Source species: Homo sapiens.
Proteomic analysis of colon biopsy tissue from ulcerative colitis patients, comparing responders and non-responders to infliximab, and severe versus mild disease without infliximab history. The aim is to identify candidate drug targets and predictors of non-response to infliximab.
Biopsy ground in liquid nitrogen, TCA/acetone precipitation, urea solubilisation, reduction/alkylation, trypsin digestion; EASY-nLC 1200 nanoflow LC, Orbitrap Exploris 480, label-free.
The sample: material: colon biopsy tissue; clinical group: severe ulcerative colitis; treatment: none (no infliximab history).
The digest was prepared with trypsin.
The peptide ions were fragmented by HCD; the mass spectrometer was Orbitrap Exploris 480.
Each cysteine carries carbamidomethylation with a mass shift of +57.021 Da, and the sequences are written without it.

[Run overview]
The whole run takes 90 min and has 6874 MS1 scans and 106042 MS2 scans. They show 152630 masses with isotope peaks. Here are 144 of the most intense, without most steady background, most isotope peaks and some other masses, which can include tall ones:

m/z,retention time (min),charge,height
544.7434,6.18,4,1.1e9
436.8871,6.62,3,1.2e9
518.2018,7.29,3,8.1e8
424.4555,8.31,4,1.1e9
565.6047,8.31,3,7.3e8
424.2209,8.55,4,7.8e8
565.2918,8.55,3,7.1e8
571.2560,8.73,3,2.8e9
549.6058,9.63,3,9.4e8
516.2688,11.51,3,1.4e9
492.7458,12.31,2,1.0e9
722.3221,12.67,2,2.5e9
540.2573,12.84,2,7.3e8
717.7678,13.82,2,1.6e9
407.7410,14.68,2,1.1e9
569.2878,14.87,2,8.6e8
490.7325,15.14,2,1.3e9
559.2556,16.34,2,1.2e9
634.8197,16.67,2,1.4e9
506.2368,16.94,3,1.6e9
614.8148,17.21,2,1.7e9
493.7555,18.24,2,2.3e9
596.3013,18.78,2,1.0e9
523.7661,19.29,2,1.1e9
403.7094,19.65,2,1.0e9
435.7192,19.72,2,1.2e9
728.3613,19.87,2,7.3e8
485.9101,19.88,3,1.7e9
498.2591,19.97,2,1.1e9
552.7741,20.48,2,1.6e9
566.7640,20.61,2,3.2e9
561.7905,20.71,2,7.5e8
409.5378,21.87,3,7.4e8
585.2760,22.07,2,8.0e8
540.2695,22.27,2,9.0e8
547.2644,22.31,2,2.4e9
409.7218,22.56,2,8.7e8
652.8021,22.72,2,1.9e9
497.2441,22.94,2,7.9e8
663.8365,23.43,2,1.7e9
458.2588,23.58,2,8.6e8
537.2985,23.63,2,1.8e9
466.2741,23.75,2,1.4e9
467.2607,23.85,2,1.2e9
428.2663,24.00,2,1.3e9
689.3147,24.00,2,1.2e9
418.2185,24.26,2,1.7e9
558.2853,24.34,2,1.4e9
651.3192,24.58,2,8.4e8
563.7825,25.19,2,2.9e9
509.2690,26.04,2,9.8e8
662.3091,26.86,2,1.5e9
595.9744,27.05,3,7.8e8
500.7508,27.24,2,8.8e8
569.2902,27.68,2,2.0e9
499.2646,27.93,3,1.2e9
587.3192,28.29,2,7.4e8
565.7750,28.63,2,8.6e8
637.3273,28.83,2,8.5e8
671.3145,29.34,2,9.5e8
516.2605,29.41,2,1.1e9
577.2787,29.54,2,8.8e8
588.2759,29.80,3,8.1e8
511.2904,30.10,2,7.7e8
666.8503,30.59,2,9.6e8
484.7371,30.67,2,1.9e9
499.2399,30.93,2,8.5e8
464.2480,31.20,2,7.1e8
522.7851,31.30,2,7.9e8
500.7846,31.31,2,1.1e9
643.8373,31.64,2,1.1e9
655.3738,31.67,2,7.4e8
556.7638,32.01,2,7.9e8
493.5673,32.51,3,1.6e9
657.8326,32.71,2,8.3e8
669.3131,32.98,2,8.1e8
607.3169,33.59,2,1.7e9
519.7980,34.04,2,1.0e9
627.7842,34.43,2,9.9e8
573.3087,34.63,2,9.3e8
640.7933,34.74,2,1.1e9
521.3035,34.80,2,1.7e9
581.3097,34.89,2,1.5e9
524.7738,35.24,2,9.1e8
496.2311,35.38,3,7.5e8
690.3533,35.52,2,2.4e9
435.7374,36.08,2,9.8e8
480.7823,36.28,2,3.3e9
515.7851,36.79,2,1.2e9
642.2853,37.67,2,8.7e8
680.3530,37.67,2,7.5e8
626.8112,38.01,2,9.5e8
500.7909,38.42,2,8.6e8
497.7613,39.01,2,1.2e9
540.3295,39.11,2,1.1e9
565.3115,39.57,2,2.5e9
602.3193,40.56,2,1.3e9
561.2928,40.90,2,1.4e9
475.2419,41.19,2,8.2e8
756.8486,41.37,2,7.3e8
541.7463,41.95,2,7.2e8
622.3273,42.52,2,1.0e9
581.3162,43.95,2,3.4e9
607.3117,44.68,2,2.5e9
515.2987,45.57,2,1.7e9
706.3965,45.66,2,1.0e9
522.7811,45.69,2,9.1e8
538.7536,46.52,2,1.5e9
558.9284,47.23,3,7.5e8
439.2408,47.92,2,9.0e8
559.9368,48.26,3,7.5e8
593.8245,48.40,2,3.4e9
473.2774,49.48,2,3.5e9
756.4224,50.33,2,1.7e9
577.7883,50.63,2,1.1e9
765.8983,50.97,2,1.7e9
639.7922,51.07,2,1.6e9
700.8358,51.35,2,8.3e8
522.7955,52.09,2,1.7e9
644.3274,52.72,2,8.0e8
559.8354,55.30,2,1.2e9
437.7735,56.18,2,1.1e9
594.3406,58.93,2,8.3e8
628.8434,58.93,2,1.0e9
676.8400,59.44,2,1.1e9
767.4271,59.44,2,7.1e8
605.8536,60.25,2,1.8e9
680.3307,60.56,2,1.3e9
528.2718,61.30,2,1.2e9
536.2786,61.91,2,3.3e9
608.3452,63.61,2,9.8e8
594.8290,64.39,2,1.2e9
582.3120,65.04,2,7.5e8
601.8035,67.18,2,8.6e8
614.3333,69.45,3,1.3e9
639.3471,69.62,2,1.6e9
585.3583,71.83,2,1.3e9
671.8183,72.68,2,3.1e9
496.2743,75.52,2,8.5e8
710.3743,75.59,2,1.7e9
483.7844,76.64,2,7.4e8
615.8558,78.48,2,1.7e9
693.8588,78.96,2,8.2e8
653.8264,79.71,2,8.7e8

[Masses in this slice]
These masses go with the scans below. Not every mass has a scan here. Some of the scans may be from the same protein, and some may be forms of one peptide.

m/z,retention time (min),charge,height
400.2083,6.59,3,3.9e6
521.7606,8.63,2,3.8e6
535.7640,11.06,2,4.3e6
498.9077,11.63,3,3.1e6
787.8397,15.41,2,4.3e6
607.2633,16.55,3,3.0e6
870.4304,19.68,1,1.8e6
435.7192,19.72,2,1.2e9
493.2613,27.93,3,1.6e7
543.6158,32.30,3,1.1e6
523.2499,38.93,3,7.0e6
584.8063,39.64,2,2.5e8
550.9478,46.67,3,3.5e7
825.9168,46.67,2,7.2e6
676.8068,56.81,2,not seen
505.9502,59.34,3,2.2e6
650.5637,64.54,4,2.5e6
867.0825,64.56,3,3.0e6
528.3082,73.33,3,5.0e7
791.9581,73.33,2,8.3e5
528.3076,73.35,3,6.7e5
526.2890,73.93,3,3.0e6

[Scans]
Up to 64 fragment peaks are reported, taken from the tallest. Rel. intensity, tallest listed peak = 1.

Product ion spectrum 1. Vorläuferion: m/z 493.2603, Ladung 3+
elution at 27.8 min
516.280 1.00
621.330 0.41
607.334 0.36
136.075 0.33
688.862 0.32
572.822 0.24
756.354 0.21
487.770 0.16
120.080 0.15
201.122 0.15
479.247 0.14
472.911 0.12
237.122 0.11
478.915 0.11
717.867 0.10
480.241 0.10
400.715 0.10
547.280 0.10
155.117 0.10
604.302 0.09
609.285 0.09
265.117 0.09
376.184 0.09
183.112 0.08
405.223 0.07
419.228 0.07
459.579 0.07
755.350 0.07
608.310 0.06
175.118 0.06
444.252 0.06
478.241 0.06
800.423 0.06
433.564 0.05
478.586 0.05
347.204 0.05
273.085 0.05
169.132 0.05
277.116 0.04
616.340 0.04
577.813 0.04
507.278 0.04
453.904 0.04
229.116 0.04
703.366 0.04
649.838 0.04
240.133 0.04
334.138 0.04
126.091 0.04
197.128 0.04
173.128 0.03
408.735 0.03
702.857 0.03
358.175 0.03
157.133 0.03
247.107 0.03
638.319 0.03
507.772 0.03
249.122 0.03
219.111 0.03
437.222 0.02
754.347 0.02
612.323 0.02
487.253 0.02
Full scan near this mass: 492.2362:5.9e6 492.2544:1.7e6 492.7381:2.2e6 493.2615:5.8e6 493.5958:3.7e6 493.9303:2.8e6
Ions assigned: 175.12 y(1)+ +R | 547.28 y(5)+ | 408.74 y(7)++ +LR | 444.25 y(8)++ +A | 487.77 y(9)++ +S | 516.28 y(10)++ +G | 572.82 y(11)++ +L | 607.33 y(12)++ +S(-h2o) | 405.22 y(12)+++ | 688.86 y(13)++ +Y | 459.58 y(13)+++ | 265.12 b(2)+ +TY | 334.14 b(3)+ +S(-h2o) | 507.28 y(10)-H2O++ | 507.77 y(10)-NH3++ | 247.11 b(2)-H2O+ | 237.12 a(2)+ | 487.25 prec-H2O+++ | 155.12 S(-h2o)L-CO internal | 183.11 S(-h2o)L internal | 240.13 S(-h2o)LG internal | 136.08 imm(Y)
Sequences that fit:
- TYS(-h2o)LGSALRPSTSR (confidence 90%)

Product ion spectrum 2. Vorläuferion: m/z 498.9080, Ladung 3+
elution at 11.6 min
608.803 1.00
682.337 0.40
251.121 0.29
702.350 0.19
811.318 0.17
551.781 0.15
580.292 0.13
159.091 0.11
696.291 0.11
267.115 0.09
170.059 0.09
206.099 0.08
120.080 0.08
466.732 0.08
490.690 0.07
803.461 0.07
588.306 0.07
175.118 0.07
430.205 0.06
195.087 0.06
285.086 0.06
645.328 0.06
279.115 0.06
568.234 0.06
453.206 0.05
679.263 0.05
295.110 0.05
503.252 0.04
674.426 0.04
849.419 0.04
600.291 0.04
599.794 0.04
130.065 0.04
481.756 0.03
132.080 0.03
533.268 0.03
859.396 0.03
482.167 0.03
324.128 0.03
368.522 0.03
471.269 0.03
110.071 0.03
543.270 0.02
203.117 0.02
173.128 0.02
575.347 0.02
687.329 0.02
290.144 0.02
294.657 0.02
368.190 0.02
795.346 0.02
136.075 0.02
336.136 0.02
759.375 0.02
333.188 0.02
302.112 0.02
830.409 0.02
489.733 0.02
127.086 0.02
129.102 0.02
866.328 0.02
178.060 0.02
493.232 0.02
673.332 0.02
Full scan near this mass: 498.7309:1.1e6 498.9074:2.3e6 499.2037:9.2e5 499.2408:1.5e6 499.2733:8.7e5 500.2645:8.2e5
Ions assigned: 175.12 y(1)+ +R | 533.27 y(5)+ | 503.25 y(10)++ | 551.78 y(11)++ +P | 580.29 y(12)++ +G | 608.80 y(13)++ +G | 682.34 y(14)++ +F | 279.12 b(2)+ +MF | 336.14 b(3)+ +G | 759.38 y(7)-NH3+ | 830.41 y(8)-NH3+ | 543.27 y(11)-NH3++ | 599.79 y(13)-H2O++ | 600.29 y(13)-NH3++ | 673.33 y(14)-H2O++ | 251.12 a(2)+ | 493.23 prec-NH3+++ | 120.08 imm(F)
Sequences that fit:
- MFGGPGTASRPSSSR (confidence 99%)
Probable second peptide in the scan: WDQDYDR (2+, m/z 499.20): 290.14 y(2)+ | 302.11 b(2)+ | 453.21 y(3)+ | 568.23 y(4)+ | 696.29 y(5)+ | 811.32 y(6)+

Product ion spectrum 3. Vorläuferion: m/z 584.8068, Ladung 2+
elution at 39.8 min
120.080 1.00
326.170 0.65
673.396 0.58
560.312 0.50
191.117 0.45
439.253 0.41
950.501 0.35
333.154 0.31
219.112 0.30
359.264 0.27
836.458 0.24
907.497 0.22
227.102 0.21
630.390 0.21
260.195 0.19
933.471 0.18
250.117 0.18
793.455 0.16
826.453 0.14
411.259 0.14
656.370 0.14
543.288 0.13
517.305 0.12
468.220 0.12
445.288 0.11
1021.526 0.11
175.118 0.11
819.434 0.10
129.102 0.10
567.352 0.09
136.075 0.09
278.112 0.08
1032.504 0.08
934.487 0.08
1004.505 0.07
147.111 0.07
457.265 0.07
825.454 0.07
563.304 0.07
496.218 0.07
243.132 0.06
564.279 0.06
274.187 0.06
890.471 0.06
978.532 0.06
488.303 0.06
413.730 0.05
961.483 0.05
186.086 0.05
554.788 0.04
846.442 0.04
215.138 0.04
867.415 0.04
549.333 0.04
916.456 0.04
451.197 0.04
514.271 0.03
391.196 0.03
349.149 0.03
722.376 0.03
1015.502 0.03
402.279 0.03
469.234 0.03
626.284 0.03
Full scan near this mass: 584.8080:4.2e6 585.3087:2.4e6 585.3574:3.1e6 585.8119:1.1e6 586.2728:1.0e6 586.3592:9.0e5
Ions assigned: 175.12 y(1)+ +R | 274.19 y(2)+ +V | 445.29 y(3)+ +K(carb) | 560.31 y(4)+ +D | 673.40 y(5)+ +I | 836.46 y(6)+ +Y | 950.50 y(7)+ +N | 219.11 b(2)+ +FA | 333.15 b(3)+ +N | 496.22 b(4)+ +Y | 543.29 y(4)-NH3+ | 656.37 y(5)-NH3+ | 819.43 y(6)-NH3+ | 933.47 y(7)-NH3+ | 1004.51 y(8)-NH3+ | 191.12 a(2)+ | 468.22 a(4)+ | 186.09 AN internal | 250.12 NY-CO internal | 278.11 NY internal | 349.15 ANY internal | 391.20 NYI internal | 120.08 imm(F) | 136.08 imm(Y)
Sequences that fit:
- FANYIDK(carb)VR (confidence 90%)

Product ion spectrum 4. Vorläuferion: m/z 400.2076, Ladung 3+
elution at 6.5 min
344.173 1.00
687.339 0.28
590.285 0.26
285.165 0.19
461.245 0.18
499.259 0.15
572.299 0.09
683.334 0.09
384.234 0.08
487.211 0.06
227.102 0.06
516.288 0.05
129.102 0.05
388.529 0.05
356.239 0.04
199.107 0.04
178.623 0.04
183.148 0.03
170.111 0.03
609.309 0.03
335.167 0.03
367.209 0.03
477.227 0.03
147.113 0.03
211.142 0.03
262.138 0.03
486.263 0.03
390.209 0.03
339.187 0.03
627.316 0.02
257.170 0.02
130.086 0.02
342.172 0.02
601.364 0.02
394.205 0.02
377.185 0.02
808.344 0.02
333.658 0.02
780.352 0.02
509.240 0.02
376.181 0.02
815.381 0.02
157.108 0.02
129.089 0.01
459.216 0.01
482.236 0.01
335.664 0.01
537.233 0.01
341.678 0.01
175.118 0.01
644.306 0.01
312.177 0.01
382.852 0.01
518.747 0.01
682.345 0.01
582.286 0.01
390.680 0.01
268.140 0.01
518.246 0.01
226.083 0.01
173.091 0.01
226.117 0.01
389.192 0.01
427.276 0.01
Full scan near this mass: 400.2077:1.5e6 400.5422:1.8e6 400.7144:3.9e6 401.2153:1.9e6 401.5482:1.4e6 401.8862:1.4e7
Ions assigned: 147.11 y(1)+ +K | 262.14 y(2)+ +D | 376.18 y(3)+ +N | 459.22 y(4)+ +T(-h2o) | 572.30 y(5)+ +L | 815.38 y(7)+ +DQ | 285.17 b(2)+ +RQ | 384.23 b(3)+ +V | 499.26 b(4)+ +D | 627.32 b(5)+ +Q | 129.10 y(1)-H2O+ | 130.09 y(1)-NH3+ | 682.35 y(6)-H2O+ | 683.33 y(6)-NH3+ | 341.68 y(6)-H2O++ | 342.17 y(6)-NH3++ | 268.14 b(2)-NH3+ | 367.21 b(3)-NH3+ | 482.24 b(4)-NH3+ | 609.31 b(5)-H2O+ | 518.25 b(9)-NH3++ | 257.17 a(2)+ | 356.24 a(3)+ | 394.21 prec-H2O+++ | 518.75 b(9)-NH3++ M+1
Sequences that fit:
- RQVDQLT(-h2o)NDK (confidence 70%)
- RQVDQLTND(-h2o)K (confidence 10%)

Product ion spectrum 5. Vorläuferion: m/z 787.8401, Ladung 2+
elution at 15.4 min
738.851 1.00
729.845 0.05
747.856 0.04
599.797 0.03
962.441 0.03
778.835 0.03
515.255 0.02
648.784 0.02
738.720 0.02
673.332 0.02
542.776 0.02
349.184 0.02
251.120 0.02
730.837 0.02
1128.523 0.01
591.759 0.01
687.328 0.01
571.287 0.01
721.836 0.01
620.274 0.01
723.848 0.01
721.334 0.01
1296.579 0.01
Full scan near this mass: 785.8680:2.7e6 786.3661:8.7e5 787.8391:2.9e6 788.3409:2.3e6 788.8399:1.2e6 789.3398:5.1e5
Compared with scan 2, the neutral mass is about 79.96 Da heavier. Moved by the same mass, divided by the ion's charge: scan 2's y(11)++ to 591.76, y(12)++ to 620.27, y(13)++ to 648.78.
Ions assigned: 349.18 y(3)+ +SSR | 591.76 y(11)++ | 620.27 y(12)++ +G | 1296.58 y(13)+ +G | 648.78 y(13)++ | 962.44 b(10)+ | 515.26 y(5)-H3PO4+ | 542.78 y(11)-H3PO4++ | 571.29 y(12)-H3PO4++ | 599.80 y(13)-H3PO4++ | 673.33 y(14)-H3PO4++ | 1128.52 b(12)-H3PO4+ | 251.12 a(2)+ | 738.85 prec-H3PO4++ | 778.84 prec-H2O++
Sequences that fit:
- MFGGPGTASRPS(ph)SSR (confidence 75%)
- MFGGPGTASRPSSS(ph)R (confidence 5%)
- MFGGPGTASRPSS(ph)SR (confidence 5%)

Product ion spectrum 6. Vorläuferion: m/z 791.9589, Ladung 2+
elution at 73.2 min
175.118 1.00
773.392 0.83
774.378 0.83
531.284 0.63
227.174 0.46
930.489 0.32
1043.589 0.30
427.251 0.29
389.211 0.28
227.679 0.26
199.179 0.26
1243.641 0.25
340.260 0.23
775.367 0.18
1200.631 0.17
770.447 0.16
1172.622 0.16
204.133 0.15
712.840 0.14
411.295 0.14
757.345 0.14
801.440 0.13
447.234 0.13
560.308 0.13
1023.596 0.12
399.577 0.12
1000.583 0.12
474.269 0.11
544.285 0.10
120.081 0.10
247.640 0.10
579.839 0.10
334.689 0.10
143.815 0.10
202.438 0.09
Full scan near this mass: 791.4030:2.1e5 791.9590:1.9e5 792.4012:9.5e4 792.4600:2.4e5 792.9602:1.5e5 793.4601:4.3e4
Ions assigned: 204.13 y(2)+ +GK | 389.21 y(4)+ +GQ | 560.31 y(5)+ +K(carb) | 801.44 y(7)+ +QL | 930.49 y(8)+ +E | 1043.59 y(9)+ +L | 1172.62 y(10)+ +E | 1243.64 y(11)+ +A | 227.17 b(2)+ +IL | 340.26 b(3)+ +L | 411.30 b(4)+ +A | 1023.60 b(9)+ | 199.18 a(2)+ | 427.25 LLAE internal
Sequences that fit:
- ILLAELEQLK(carb)GQGK (confidence 90%)

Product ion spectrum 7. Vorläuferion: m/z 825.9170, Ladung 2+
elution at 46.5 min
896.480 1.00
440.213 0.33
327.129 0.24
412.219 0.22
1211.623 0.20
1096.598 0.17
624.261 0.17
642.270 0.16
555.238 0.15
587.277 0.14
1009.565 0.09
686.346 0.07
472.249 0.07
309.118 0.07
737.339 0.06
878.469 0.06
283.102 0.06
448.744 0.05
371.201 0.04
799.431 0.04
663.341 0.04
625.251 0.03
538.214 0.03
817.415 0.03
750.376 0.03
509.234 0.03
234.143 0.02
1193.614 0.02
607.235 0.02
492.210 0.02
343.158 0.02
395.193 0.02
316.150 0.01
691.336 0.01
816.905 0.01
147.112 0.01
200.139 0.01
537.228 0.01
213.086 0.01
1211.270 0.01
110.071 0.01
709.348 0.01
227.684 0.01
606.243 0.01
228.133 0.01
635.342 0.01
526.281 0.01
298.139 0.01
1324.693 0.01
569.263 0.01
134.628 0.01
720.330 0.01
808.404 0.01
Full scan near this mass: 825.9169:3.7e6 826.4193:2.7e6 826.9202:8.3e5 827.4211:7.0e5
Ions assigned: 147.11 y(1)+ +K | 234.14 y(2)+ +S | 371.20 y(3)+ +H | 472.25 y(4)+ +T | 587.28 y(5)+ +D | 686.35 y(6)+ +V | 799.43 y(7)+ +L | 896.48 y(8)+ +P | 448.74 y(8)++ | 1009.57 y(9)+ +L | 1096.60 y(10)+ +S | 1211.62 y(11)+ +D | 213.09 b(2)+ +(pyro)-ET | 327.13 b(3)+ +N | 440.21 b(4)+ +L | 555.24 b(5)+ +D | 642.27 b(6)+ +S | 709.35 b(13)++ | 569.26 y(5)-H2O+ | 878.47 y(8)-H2O+ | 1193.61 y(11)-H2O+ | 309.12 b(3)-H2O+ | 537.23 b(5)-H2O+ | 538.21 b(5)-NH3+ | 624.26 b(6)-H2O+ | 737.34 b(7)-H2O+ | 412.22 a(4)+ | 816.91 prec-H2O++ | 200.14 NL-CO internal | 228.13 NL internal | 298.14 LDS-H2O internal | 316.15 LDS internal | 343.16 NLD internal | 663.34 PLVDTH internal | 110.07 imm(H)
Sequences that fit:
- (pyro)-ETNLDSLPLVDTHSK (confidence 75%)

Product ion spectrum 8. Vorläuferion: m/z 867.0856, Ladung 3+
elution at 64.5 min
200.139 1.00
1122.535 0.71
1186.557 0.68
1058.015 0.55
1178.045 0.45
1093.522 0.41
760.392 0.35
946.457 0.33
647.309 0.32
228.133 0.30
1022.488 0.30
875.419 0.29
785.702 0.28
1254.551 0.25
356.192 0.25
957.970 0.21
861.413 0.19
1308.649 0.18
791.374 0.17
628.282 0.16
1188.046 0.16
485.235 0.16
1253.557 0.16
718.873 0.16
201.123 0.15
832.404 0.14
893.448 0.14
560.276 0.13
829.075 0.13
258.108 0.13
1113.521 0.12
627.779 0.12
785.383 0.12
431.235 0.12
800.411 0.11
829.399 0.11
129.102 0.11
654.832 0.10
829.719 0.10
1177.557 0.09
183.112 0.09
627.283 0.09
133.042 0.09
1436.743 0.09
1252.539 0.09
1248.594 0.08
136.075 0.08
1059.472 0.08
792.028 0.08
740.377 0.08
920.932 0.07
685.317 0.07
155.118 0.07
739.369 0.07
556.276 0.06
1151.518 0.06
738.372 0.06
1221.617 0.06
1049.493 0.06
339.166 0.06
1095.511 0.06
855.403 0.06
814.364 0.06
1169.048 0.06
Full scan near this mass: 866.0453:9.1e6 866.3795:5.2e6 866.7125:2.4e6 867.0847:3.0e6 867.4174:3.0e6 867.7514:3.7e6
Ions assigned: 431.24 y(4)+ | 560.28 y(5)+ +E | 647.31 y(6)+ +S | 760.39 y(7)+ +L | 875.42 y(8)+ +D | 946.46 y(9)+ +A | 1093.52 y(10)+ +F | 1221.62 y(11)+ +K | 1308.65 y(12)+ +S | 654.83 y(12)++ | 1436.74 y(13)+ +K | 718.87 y(13)++ | 800.41 y(14)++ +Y | 893.45 y(15)++ +W | 957.97 y(16)++ +E | 1022.49 y(17)++ +E | 1058.02 y(18)++ +A | 1122.54 y(19)++ +E | 1186.56 y(20)++ +Q | 791.37 y(20)+++ | 228.13 b(2)+ +NL | 356.19 b(3)+ +Q | 485.24 b(4)+ +E | 556.28 b(5)+ +A | 685.32 b(6)+ +E | 814.36 b(7)+ +E | 1049.49 y(18)-NH3++ | 1113.52 y(19)-H2O++ | 1177.56 y(20)-H2O++ | 1178.05 y(20)-NH3++ | 339.17 b(3)-NH3+ | 200.14 a(2)+ | 861.41 prec-NH3+++ | 183.11 LS-H2O internal | 201.12 LS internal | 258.11 QE internal | 136.08 imm(Y)
Sequences that fit:
- NLQEAEEWYKSKFADLSEAANR (confidence 99%)

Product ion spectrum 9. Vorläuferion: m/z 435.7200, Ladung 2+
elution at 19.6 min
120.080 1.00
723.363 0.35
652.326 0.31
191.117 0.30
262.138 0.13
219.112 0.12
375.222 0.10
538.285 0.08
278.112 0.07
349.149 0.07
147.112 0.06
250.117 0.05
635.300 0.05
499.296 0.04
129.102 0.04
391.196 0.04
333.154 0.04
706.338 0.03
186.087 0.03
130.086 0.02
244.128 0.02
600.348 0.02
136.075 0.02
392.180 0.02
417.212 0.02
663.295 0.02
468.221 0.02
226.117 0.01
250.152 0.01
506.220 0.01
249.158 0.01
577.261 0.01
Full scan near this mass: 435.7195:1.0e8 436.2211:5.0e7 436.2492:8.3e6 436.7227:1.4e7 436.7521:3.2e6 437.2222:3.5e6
Relative to scan 3, this peptide measures about 298.17 Da lighter. The peaks in common include scan 3's b(2)+ and b(3)+. Shifted by that mass: scan 3's y(3)+ to 147.11 (y(1)+ here), y(4)+ to 262.14 (y(2)+ here), y(5)+ to 375.22 (y(3)+ here), y(6)+ to 538.29 (y(4)+ here), y(7)+ to 652.33 (y(5)+ here).
Ions assigned: 147.11 y(1)+ +K | 262.14 y(2)+ +D | 375.22 y(3)+ +I | 538.29 y(4)+ +Y | 652.33 y(5)+ +N | 723.36 y(6)+ +A | 219.11 b(2)+ +FA | 333.15 b(3)+ +N | 129.10 y(1)-H2O+ | 130.09 y(1)-NH3+ | 244.13 y(2)-H2O+ | 635.30 y(5)-NH3+ | 706.34 y(6)-NH3+ | 191.12 a(2)+ | 186.09 AN internal | 250.12 NY-CO internal | 278.11 NY internal | 349.15 ANY internal | 391.20 NYI internal | 392.18 YID internal | 506.22 NYID internal | 120.08 imm(F) | 136.08 imm(Y)
Sequences that fit:
- FANYIDK (confidence 99%)

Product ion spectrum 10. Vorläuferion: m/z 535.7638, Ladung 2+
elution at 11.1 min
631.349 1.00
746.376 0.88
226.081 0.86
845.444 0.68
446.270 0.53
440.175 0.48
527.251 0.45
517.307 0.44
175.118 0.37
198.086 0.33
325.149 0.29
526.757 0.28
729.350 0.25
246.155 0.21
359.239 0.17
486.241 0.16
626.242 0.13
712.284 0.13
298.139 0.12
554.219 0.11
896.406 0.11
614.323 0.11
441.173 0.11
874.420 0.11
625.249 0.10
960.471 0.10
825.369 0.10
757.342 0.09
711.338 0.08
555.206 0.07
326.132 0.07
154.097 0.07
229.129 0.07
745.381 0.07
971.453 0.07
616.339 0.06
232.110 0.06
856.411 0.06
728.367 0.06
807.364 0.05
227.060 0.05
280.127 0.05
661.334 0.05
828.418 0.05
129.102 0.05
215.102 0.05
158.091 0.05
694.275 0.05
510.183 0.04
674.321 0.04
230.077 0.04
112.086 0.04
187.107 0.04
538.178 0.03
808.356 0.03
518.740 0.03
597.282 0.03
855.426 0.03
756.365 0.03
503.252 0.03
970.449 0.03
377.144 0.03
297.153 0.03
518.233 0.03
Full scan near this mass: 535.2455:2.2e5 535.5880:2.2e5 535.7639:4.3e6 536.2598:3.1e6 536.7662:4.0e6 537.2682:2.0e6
Ions assigned: 175.12 y(1)+ +R | 246.16 y(2)+ +A | 359.24 y(3)+ +L | 446.27 y(4)+ +S | 517.31 y(5)+ +A | 631.35 y(6)+ +N | 746.38 y(7)+ +D | 845.44 y(8)+ +V | 226.08 b(2)+ +QD(-h2o) | 325.15 b(3)+ +V | 440.18 b(4)+ +D | 554.22 b(5)+ +N | 625.25 b(6)+ +A | 712.28 b(7)+ +S | 825.37 b(8)+ +L | 896.41 b(9)+ +A | 158.09 y(1)-NH3+ | 229.13 y(2)-NH3+ | 614.32 y(6)-NH3+ | 728.37 y(7)-H2O+ | 729.35 y(7)-NH3+ | 828.42 y(8)-NH3+ | 694.28 b(7)-H2O+ | 807.36 b(8)-H2O+ | 198.09 a(2)+ | 297.15 a(3)+ | 526.76 prec-H2O++ | 527.25 prec-NH3++ | 187.11 VD-CO internal | 215.10 VD internal | 230.08 DN internal | 112.09 imm(R-NH3)
Sequences that fit:
- QD(-h2o)VDNASLAR (confidence 75%)

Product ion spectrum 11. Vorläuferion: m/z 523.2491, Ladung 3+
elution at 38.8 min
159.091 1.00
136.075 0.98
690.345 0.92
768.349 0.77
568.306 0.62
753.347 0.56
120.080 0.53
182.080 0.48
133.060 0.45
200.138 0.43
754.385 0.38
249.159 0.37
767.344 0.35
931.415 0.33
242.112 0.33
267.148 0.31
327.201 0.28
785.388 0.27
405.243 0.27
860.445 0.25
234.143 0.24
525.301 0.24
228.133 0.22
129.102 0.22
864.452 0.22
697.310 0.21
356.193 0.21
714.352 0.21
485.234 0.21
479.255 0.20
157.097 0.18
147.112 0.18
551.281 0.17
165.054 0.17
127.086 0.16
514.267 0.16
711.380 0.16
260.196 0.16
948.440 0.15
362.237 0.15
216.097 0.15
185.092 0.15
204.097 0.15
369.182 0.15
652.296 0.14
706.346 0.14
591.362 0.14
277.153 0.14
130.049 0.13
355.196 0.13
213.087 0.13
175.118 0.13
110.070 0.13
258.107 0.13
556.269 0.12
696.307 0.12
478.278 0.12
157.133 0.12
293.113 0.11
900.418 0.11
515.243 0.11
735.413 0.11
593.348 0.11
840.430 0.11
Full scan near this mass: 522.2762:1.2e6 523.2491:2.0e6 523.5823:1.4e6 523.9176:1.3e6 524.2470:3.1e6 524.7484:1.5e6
Against scan 8, this peptide measures about 1031.51 Da lighter. Shared peaks include scan 8's b(2)+, b(3)+, b(4)+ and b(5)+. Moved by the same mass: that scan's y(13)+ to 405.24 (y(3)+ here).
Ions assigned: 147.11 y(1)+ +K | 234.14 y(2)+ +S | 405.24 y(3)+ +K(carb) | 568.31 y(4)+ +Y | 754.39 y(5)+ +W | 228.13 b(2)+ +NL | 356.19 b(3)+ +Q | 485.23 b(4)+ +E | 556.27 b(5)+ +A | 129.10 y(1)-H2O+ | 551.28 y(4)-NH3+ | 369.18 y(5)-NH3++ | 200.14 a(2)+ | 136.08 imm(Y) | 159.09 imm(W)
Sequences that fit:
- NLQEAEEWYK(carb)SK (confidence 90%)

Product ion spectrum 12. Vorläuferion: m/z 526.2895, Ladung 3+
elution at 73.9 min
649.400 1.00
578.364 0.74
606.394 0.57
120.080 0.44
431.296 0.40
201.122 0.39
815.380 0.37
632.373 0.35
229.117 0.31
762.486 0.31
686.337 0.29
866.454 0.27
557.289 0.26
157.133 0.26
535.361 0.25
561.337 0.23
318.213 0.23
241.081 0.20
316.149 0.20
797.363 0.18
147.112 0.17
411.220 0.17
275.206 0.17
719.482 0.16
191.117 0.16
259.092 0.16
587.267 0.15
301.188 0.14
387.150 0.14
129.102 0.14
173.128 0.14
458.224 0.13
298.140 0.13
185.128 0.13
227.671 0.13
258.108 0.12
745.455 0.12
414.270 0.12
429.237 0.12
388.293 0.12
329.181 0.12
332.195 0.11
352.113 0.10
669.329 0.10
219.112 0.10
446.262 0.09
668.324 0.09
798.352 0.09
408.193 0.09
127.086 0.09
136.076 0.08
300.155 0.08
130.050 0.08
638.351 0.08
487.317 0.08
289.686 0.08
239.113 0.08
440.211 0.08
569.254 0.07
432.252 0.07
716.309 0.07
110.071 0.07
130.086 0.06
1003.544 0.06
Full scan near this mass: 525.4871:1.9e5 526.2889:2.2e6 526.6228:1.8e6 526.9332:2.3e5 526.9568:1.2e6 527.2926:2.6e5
Ions assigned: 147.11 y(1)+ +K | 318.21 y(2)+ +K(carb) | 431.30 y(3)+ +L | 578.36 y(4)+ +F | 289.69 y(4)++ | 649.40 y(5)+ +A | 762.49 y(6)+ +I | 446.26 y(7)++ +E | 229.12 b(2)+ +VE | 316.15 b(3)+ +S | 429.24 b(4)+ +L | 557.29 b(5)+ +Q | 686.34 b(6)+ +E | 815.38 b(7)+ +E | 129.10 y(1)-H2O+ | 130.09 y(1)-NH3+ | 301.19 y(2)-NH3+ | 414.27 y(3)-NH3+ | 561.34 y(4)-NH3+ | 632.37 y(5)-NH3+ | 745.46 y(6)-NH3+ | 1003.54 y(8)-NH3+ | 298.14 b(3)-H2O+ | 411.22 b(4)-H2O+ | 668.32 b(6)-H2O+ | 797.36 b(7)-H2O+ | 798.35 b(7)-NH3+ | 201.12 a(2)+ | 157.13 IA-CO internal | 185.13 IA internal | 191.12 AF-CO internal | 219.11 AF internal | 241.08 EE-H2O internal | 258.11 QE internal | 259.09 EE internal | 329.18 SLQ internal | 332.20 IAF internal | 387.15 QEE internal | 458.22 ESLQ internal | 120.08 imm(F)
Sequences that fit:
- VESLQEEIAFLK(carb)K (confidence 90%)

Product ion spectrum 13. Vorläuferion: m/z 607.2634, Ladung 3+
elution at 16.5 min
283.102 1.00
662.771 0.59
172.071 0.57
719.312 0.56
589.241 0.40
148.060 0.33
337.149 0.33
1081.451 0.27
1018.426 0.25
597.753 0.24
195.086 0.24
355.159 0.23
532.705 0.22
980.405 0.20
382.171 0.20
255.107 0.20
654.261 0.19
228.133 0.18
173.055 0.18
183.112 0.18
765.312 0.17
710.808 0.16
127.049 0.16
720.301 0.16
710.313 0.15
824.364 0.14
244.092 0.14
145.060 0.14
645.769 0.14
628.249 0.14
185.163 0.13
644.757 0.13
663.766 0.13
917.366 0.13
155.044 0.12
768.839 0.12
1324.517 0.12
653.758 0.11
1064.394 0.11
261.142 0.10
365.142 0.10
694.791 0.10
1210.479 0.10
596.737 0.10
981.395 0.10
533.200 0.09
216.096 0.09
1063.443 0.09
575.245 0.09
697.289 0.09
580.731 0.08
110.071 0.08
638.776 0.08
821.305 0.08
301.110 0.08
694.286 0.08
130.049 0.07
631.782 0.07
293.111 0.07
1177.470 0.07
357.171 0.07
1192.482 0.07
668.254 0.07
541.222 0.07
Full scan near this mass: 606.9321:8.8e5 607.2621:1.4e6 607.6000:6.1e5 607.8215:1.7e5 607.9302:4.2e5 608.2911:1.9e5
Ions assigned: 148.06 y(1)+ +E | 261.14 y(2)+ +L | 628.25 y(5)+ +HDD | 765.31 y(6)+ +H | 980.41 y(8)+ +SQ | 1081.45 y(9)+ +T | 541.22 y(9)++ | 1210.48 y(10)+ +E | 1324.52 y(11)+ +N | 662.77 y(11)++ | 719.31 y(12)++ +I | 768.84 y(13)++ +V | 824.36 y(14)++ +Q(-nh3) | 173.06 b(2)+ +DG | 130.05 y(1)-H2O+ | 1063.44 y(9)-H2O+ | 532.71 y(9)-NH3++ | 1192.48 y(10)-H2O+ | 596.74 y(10)-H2O++ | 653.76 y(11)-H2O++ | 654.26 y(11)-NH3++ | 710.31 y(12)-H2O++ | 710.81 y(12)-NH3++ | 155.04 b(2)-H2O+ | 365.14 b(4)-H2O+ | 145.06 a(2)+ | 110.07 imm(H)
Sequences that fit:
- DGQ(-nh3)VINETSQHHDDLE (confidence 45%)
- DGQVIN(-nh3)ETSQHHDDLE (confidence 20%)

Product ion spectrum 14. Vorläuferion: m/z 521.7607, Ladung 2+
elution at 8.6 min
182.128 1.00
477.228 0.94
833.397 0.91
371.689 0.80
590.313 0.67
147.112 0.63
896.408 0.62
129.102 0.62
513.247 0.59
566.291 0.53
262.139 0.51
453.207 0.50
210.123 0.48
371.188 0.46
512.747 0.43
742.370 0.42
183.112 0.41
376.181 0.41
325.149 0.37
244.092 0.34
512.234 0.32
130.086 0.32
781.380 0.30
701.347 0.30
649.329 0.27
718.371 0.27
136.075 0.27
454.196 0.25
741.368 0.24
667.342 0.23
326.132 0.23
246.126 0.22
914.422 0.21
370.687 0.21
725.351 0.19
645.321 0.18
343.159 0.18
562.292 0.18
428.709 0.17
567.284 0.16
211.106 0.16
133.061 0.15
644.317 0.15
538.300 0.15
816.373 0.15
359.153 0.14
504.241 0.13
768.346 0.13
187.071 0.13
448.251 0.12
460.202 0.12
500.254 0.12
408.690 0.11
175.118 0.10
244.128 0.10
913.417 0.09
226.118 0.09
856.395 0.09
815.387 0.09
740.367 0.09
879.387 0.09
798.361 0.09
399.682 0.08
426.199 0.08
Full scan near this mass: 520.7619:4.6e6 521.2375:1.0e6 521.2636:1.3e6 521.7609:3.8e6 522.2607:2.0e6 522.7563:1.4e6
Ions assigned: 147.11 y(1)+ +K | 262.14 y(2)+ +D | 376.18 y(3)+ +N | 477.23 y(4)+ +T | 590.31 y(5)+ +L | 718.37 y(6)+ +Q | 815.39 y(7)+ +D(-h2o) | 325.15 b(3)+ +QVD(-h2o) | 453.21 b(4)+ +Q | 566.29 b(5)+ +L | 667.34 b(6)+ +T | 781.38 b(7)+ +N | 896.41 b(8)+ +D | 129.10 y(1)-H2O+ | 130.09 y(1)-NH3+ | 244.13 y(2)-H2O+ | 359.15 y(3)-NH3+ | 460.20 y(4)-NH3+ | 701.35 y(6)-NH3+ | 798.36 y(7)-NH3+ | 399.68 y(7)-NH3++ | 210.12 b(2)-H2O+ | 211.11 b(2)-NH3+ | 649.33 b(6)-H2O+ | 879.39 b(8)-NH3+ | 538.30 a(5)+ | 513.25 prec-NH3++
Sequences that fit:
- QVD(-h2o)QLTNDK (confidence 70%)

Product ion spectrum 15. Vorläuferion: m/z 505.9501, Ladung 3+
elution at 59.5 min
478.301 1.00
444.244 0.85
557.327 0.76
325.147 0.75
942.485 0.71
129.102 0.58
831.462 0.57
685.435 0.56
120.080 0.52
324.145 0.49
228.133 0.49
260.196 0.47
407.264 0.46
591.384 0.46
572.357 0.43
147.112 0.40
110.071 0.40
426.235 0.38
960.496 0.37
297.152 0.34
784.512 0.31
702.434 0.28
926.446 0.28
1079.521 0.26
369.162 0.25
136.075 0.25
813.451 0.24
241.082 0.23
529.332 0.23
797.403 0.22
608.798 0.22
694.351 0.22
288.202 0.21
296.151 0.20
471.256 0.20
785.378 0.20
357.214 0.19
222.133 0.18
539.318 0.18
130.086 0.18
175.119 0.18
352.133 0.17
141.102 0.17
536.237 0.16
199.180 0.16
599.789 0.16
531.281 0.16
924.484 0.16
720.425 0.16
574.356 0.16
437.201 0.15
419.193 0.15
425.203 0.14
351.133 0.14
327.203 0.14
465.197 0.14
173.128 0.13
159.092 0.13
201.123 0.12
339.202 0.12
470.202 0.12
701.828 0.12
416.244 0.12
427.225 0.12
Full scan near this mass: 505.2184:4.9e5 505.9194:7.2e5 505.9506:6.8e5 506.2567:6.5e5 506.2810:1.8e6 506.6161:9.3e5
Ions assigned: 147.11 y(1)+ +K | 260.20 y(2)+ +L | 407.26 y(3)+ +F | 478.30 y(4)+ +A | 591.38 y(5)+ +I | 720.43 y(6)+ +E | 831.46 y(7)+ +E(-h2o) | 357.21 b(3)+ +KVE | 444.24 b(4)+ +S | 557.33 b(5)+ +L | 129.10 y(1)-H2O+ | 130.09 y(1)-NH3+ | 574.36 y(5)-NH3+ | 813.45 y(7)-H2O+ | 942.49 y(8)-NH3+ | 471.26 y(8)-H2O++ | 339.20 b(3)-H2O+ | 426.24 b(4)-H2O+ | 539.32 b(5)-H2O+ | 529.33 a(5)+ | 173.13 SL-CO internal | 201.12 SL internal | 241.08 E(-h2o)E internal | 425.20 E(-h2o)EIA internal | 120.08 imm(F)
Sequences that fit:
- KVESLQE(-h2o)EIAFLK (confidence 80%)
- KVESLQEE(-h2o)IAFLK (confidence 10%)

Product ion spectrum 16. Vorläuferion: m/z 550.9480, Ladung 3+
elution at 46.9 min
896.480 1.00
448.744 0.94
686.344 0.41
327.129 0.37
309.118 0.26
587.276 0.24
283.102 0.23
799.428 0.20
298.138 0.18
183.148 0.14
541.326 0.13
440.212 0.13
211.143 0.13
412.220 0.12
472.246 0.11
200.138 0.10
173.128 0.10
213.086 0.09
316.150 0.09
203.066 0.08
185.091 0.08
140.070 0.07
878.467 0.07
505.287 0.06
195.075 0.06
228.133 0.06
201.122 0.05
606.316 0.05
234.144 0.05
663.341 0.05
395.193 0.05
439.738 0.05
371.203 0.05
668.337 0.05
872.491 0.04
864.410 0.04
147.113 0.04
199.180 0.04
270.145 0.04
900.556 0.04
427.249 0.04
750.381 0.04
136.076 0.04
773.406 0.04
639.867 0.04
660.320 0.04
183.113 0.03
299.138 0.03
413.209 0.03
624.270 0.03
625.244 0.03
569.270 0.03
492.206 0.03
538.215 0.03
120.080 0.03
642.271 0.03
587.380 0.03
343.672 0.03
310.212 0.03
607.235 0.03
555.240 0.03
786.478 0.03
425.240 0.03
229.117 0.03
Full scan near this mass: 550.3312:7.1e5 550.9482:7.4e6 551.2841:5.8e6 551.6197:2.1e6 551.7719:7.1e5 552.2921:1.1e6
Ions assigned: 147.11 y(1)+ +K | 234.14 y(2)+ +S | 371.20 y(3)+ +H | 472.25 y(4)+ +T | 587.28 y(5)+ +D | 686.34 y(6)+ +V | 343.67 y(6)++ | 799.43 y(7)+ +L | 896.48 y(8)+ +P | 448.74 y(8)++ | 505.29 y(9)++ +L | 606.32 y(11)++ +DS | 213.09 b(2)+ +(pyro)-ET | 327.13 b(3)+ +N | 440.21 b(4)+ +L | 555.24 b(5)+ +D | 642.27 b(6)+ +S | 569.27 y(5)-H2O+ | 668.34 y(6)-H2O+ | 878.47 y(8)-H2O+ | 439.74 y(8)-H2O++ | 195.08 b(2)-H2O+ | 309.12 b(3)-H2O+ | 538.22 b(5)-NH3+ | 625.24 b(6)-NH3+ | 185.09 a(2)+ | 299.14 a(3)+ | 412.22 a(4)+ | 173.13 SL-CO internal | 183.11 SL-H2O internal | 183.15 LP-CO internal | 200.14 NL-CO internal | 201.12 SL internal | 203.07 DS internal | 211.14 LP internal | 228.13 NL internal | 229.12 LD internal | 298.14 LDS-H2O internal | 310.21 PLV internal | 316.15 LDS internal | 425.24 PLVD internal | 663.34 PLVDTH internal
Sequences that fit:
- (pyro)-ETNLDSLPLVDTHSK (confidence 75%)

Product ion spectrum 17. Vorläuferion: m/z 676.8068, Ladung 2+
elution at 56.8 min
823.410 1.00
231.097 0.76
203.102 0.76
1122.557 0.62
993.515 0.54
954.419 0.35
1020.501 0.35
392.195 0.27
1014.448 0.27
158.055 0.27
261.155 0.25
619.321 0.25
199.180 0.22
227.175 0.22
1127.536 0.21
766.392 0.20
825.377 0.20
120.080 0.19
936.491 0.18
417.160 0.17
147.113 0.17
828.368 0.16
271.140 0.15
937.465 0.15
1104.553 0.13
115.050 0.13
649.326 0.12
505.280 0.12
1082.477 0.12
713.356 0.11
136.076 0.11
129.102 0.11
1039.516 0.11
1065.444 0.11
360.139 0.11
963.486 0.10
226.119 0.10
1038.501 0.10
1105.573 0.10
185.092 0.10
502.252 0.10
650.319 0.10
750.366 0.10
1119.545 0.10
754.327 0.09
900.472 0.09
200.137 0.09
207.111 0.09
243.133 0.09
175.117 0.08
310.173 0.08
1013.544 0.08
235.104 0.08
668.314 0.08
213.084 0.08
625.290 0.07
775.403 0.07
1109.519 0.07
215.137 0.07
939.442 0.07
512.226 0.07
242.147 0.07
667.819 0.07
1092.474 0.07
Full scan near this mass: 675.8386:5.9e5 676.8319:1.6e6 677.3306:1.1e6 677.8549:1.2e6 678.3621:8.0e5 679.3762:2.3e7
Ions assigned: 147.11 y(1)+ +K | 310.17 y(2)+ +Y | 825.38 y(6)+ | 954.42 y(7)+ +E | 1082.48 y(8)+ +Q | 158.06 b(1)+ +(carb)-N | 271.14 b(2)+ +L | 129.10 y(1)-H2O+ | 1065.44 y(8)-NH3+ | 136.08 imm(Y)
Sequences that fit:
- (carb)-NLQEAEEWYK (confidence 40%)

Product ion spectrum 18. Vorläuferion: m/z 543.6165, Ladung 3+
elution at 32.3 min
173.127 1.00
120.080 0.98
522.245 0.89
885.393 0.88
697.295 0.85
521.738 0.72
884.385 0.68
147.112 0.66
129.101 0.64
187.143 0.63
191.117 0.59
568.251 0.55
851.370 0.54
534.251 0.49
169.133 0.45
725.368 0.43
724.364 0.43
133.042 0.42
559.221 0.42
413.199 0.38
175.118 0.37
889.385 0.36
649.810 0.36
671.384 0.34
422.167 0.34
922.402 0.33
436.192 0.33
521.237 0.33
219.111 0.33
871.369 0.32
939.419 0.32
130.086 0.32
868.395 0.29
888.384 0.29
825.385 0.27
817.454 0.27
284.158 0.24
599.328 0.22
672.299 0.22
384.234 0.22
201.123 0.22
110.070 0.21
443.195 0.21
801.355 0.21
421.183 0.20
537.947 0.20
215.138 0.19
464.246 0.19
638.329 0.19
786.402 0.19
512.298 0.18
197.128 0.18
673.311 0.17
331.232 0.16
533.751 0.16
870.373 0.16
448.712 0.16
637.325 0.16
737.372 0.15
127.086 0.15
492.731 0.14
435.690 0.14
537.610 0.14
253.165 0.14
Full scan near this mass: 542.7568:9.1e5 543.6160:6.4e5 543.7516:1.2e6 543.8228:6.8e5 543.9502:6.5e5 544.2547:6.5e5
Ions assigned: 147.11 y(1)+ +K | 331.23 y(3)+ +AL | 384.23 b(3)+ +RQV | 512.30 b(4)+ +Q | 599.33 b(5)+ +S | 649.81 b(11)++ | 129.10 y(1)-H2O+ | 130.09 y(1)-NH3+ | 533.75 b(9)-H2O++ | 534.25 b(9)-NH3++ | 537.61 prec-H2O+++ | 537.95 prec-NH3+++ | 133.04 imm(C(cam))
Sequences that fit:
- RQVQSLT(-h2o)CEVDALK (confidence 15%)
- RQVQSLTCEVD(-h2o)ALK (confidence 10%)
- RQVQSLTCE(-h2o)VDALK (confidence 10%)

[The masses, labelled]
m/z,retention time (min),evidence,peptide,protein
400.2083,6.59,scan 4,RQVDQLT(-h2o)NDK (uncertain),"VIM, if the peptide is right"
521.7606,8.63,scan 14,QVD(-h2o)QLTNDK (uncertain),"VIM, if the peptide is right"
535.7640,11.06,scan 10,QD(-h2o)VDNASLAR (uncertain),"VIM, if the peptide is right"
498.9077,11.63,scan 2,MFGGPGTASRPSSSR,VIM
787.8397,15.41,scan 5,MFGGPGTASRPS(ph)SSR (site uncertain),VIM
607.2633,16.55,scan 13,DGQ(-nh3)VINETSQHHDDLE (only a guess),"VIM, if the peptide is right"
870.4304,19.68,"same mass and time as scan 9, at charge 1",FANYIDK,VIM
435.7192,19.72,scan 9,FANYIDK,VIM
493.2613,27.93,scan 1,TYS(-h2o)LGSALRPSTSR,VIM
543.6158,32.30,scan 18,RQVQSLT(-h2o)CEVDALK (only a guess),"VIM, if the peptide is right"
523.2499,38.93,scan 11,NLQEAEEWYK(carb)SK,VIM (or a close relative)
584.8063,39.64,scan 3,FANYIDK(carb)VR,VIM
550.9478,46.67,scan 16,(pyro)-ETNLDSLPLVDTHSK (uncertain),"VIM, if the peptide is right"
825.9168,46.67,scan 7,(pyro)-ETNLDSLPLVDTHSK (uncertain),"VIM, if the peptide is right"
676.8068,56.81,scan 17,(carb)-NLQEAEEWYK (only a guess),"VIM (or a close relative), if the peptide is right"
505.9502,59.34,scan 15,KVESLQE(-h2o)EIAFLK (site uncertain),VIM
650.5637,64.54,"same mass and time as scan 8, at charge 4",NLQEAEEWYKSKFADLSEAANR,VIM
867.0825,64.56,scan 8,NLQEAEEWYKSKFADLSEAANR,VIM
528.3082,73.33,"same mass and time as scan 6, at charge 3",ILLAELEQLK(carb)GQGK,VIM
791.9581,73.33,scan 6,ILLAELEQLK(carb)GQGK,VIM
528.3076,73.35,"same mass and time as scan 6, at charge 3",ILLAELEQLK(carb)GQGK,VIM
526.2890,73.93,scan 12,VESLQEEIAFLK(carb)K,VIM

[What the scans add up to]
- Scans 1, 2, 3, 5, 6, 8, 9, 11, 12 and 15: 9 peptides of Vimentin (VIM, P08670). These scans cover residues 14-28, 37-50, 114-122, 130-143, 223-236 and 283-304 of its 466 residues. 1 of the peptides could also come from a close relative. Scans 4, 7, 10, 13, 14, 16, 17 and 18 may belong here too.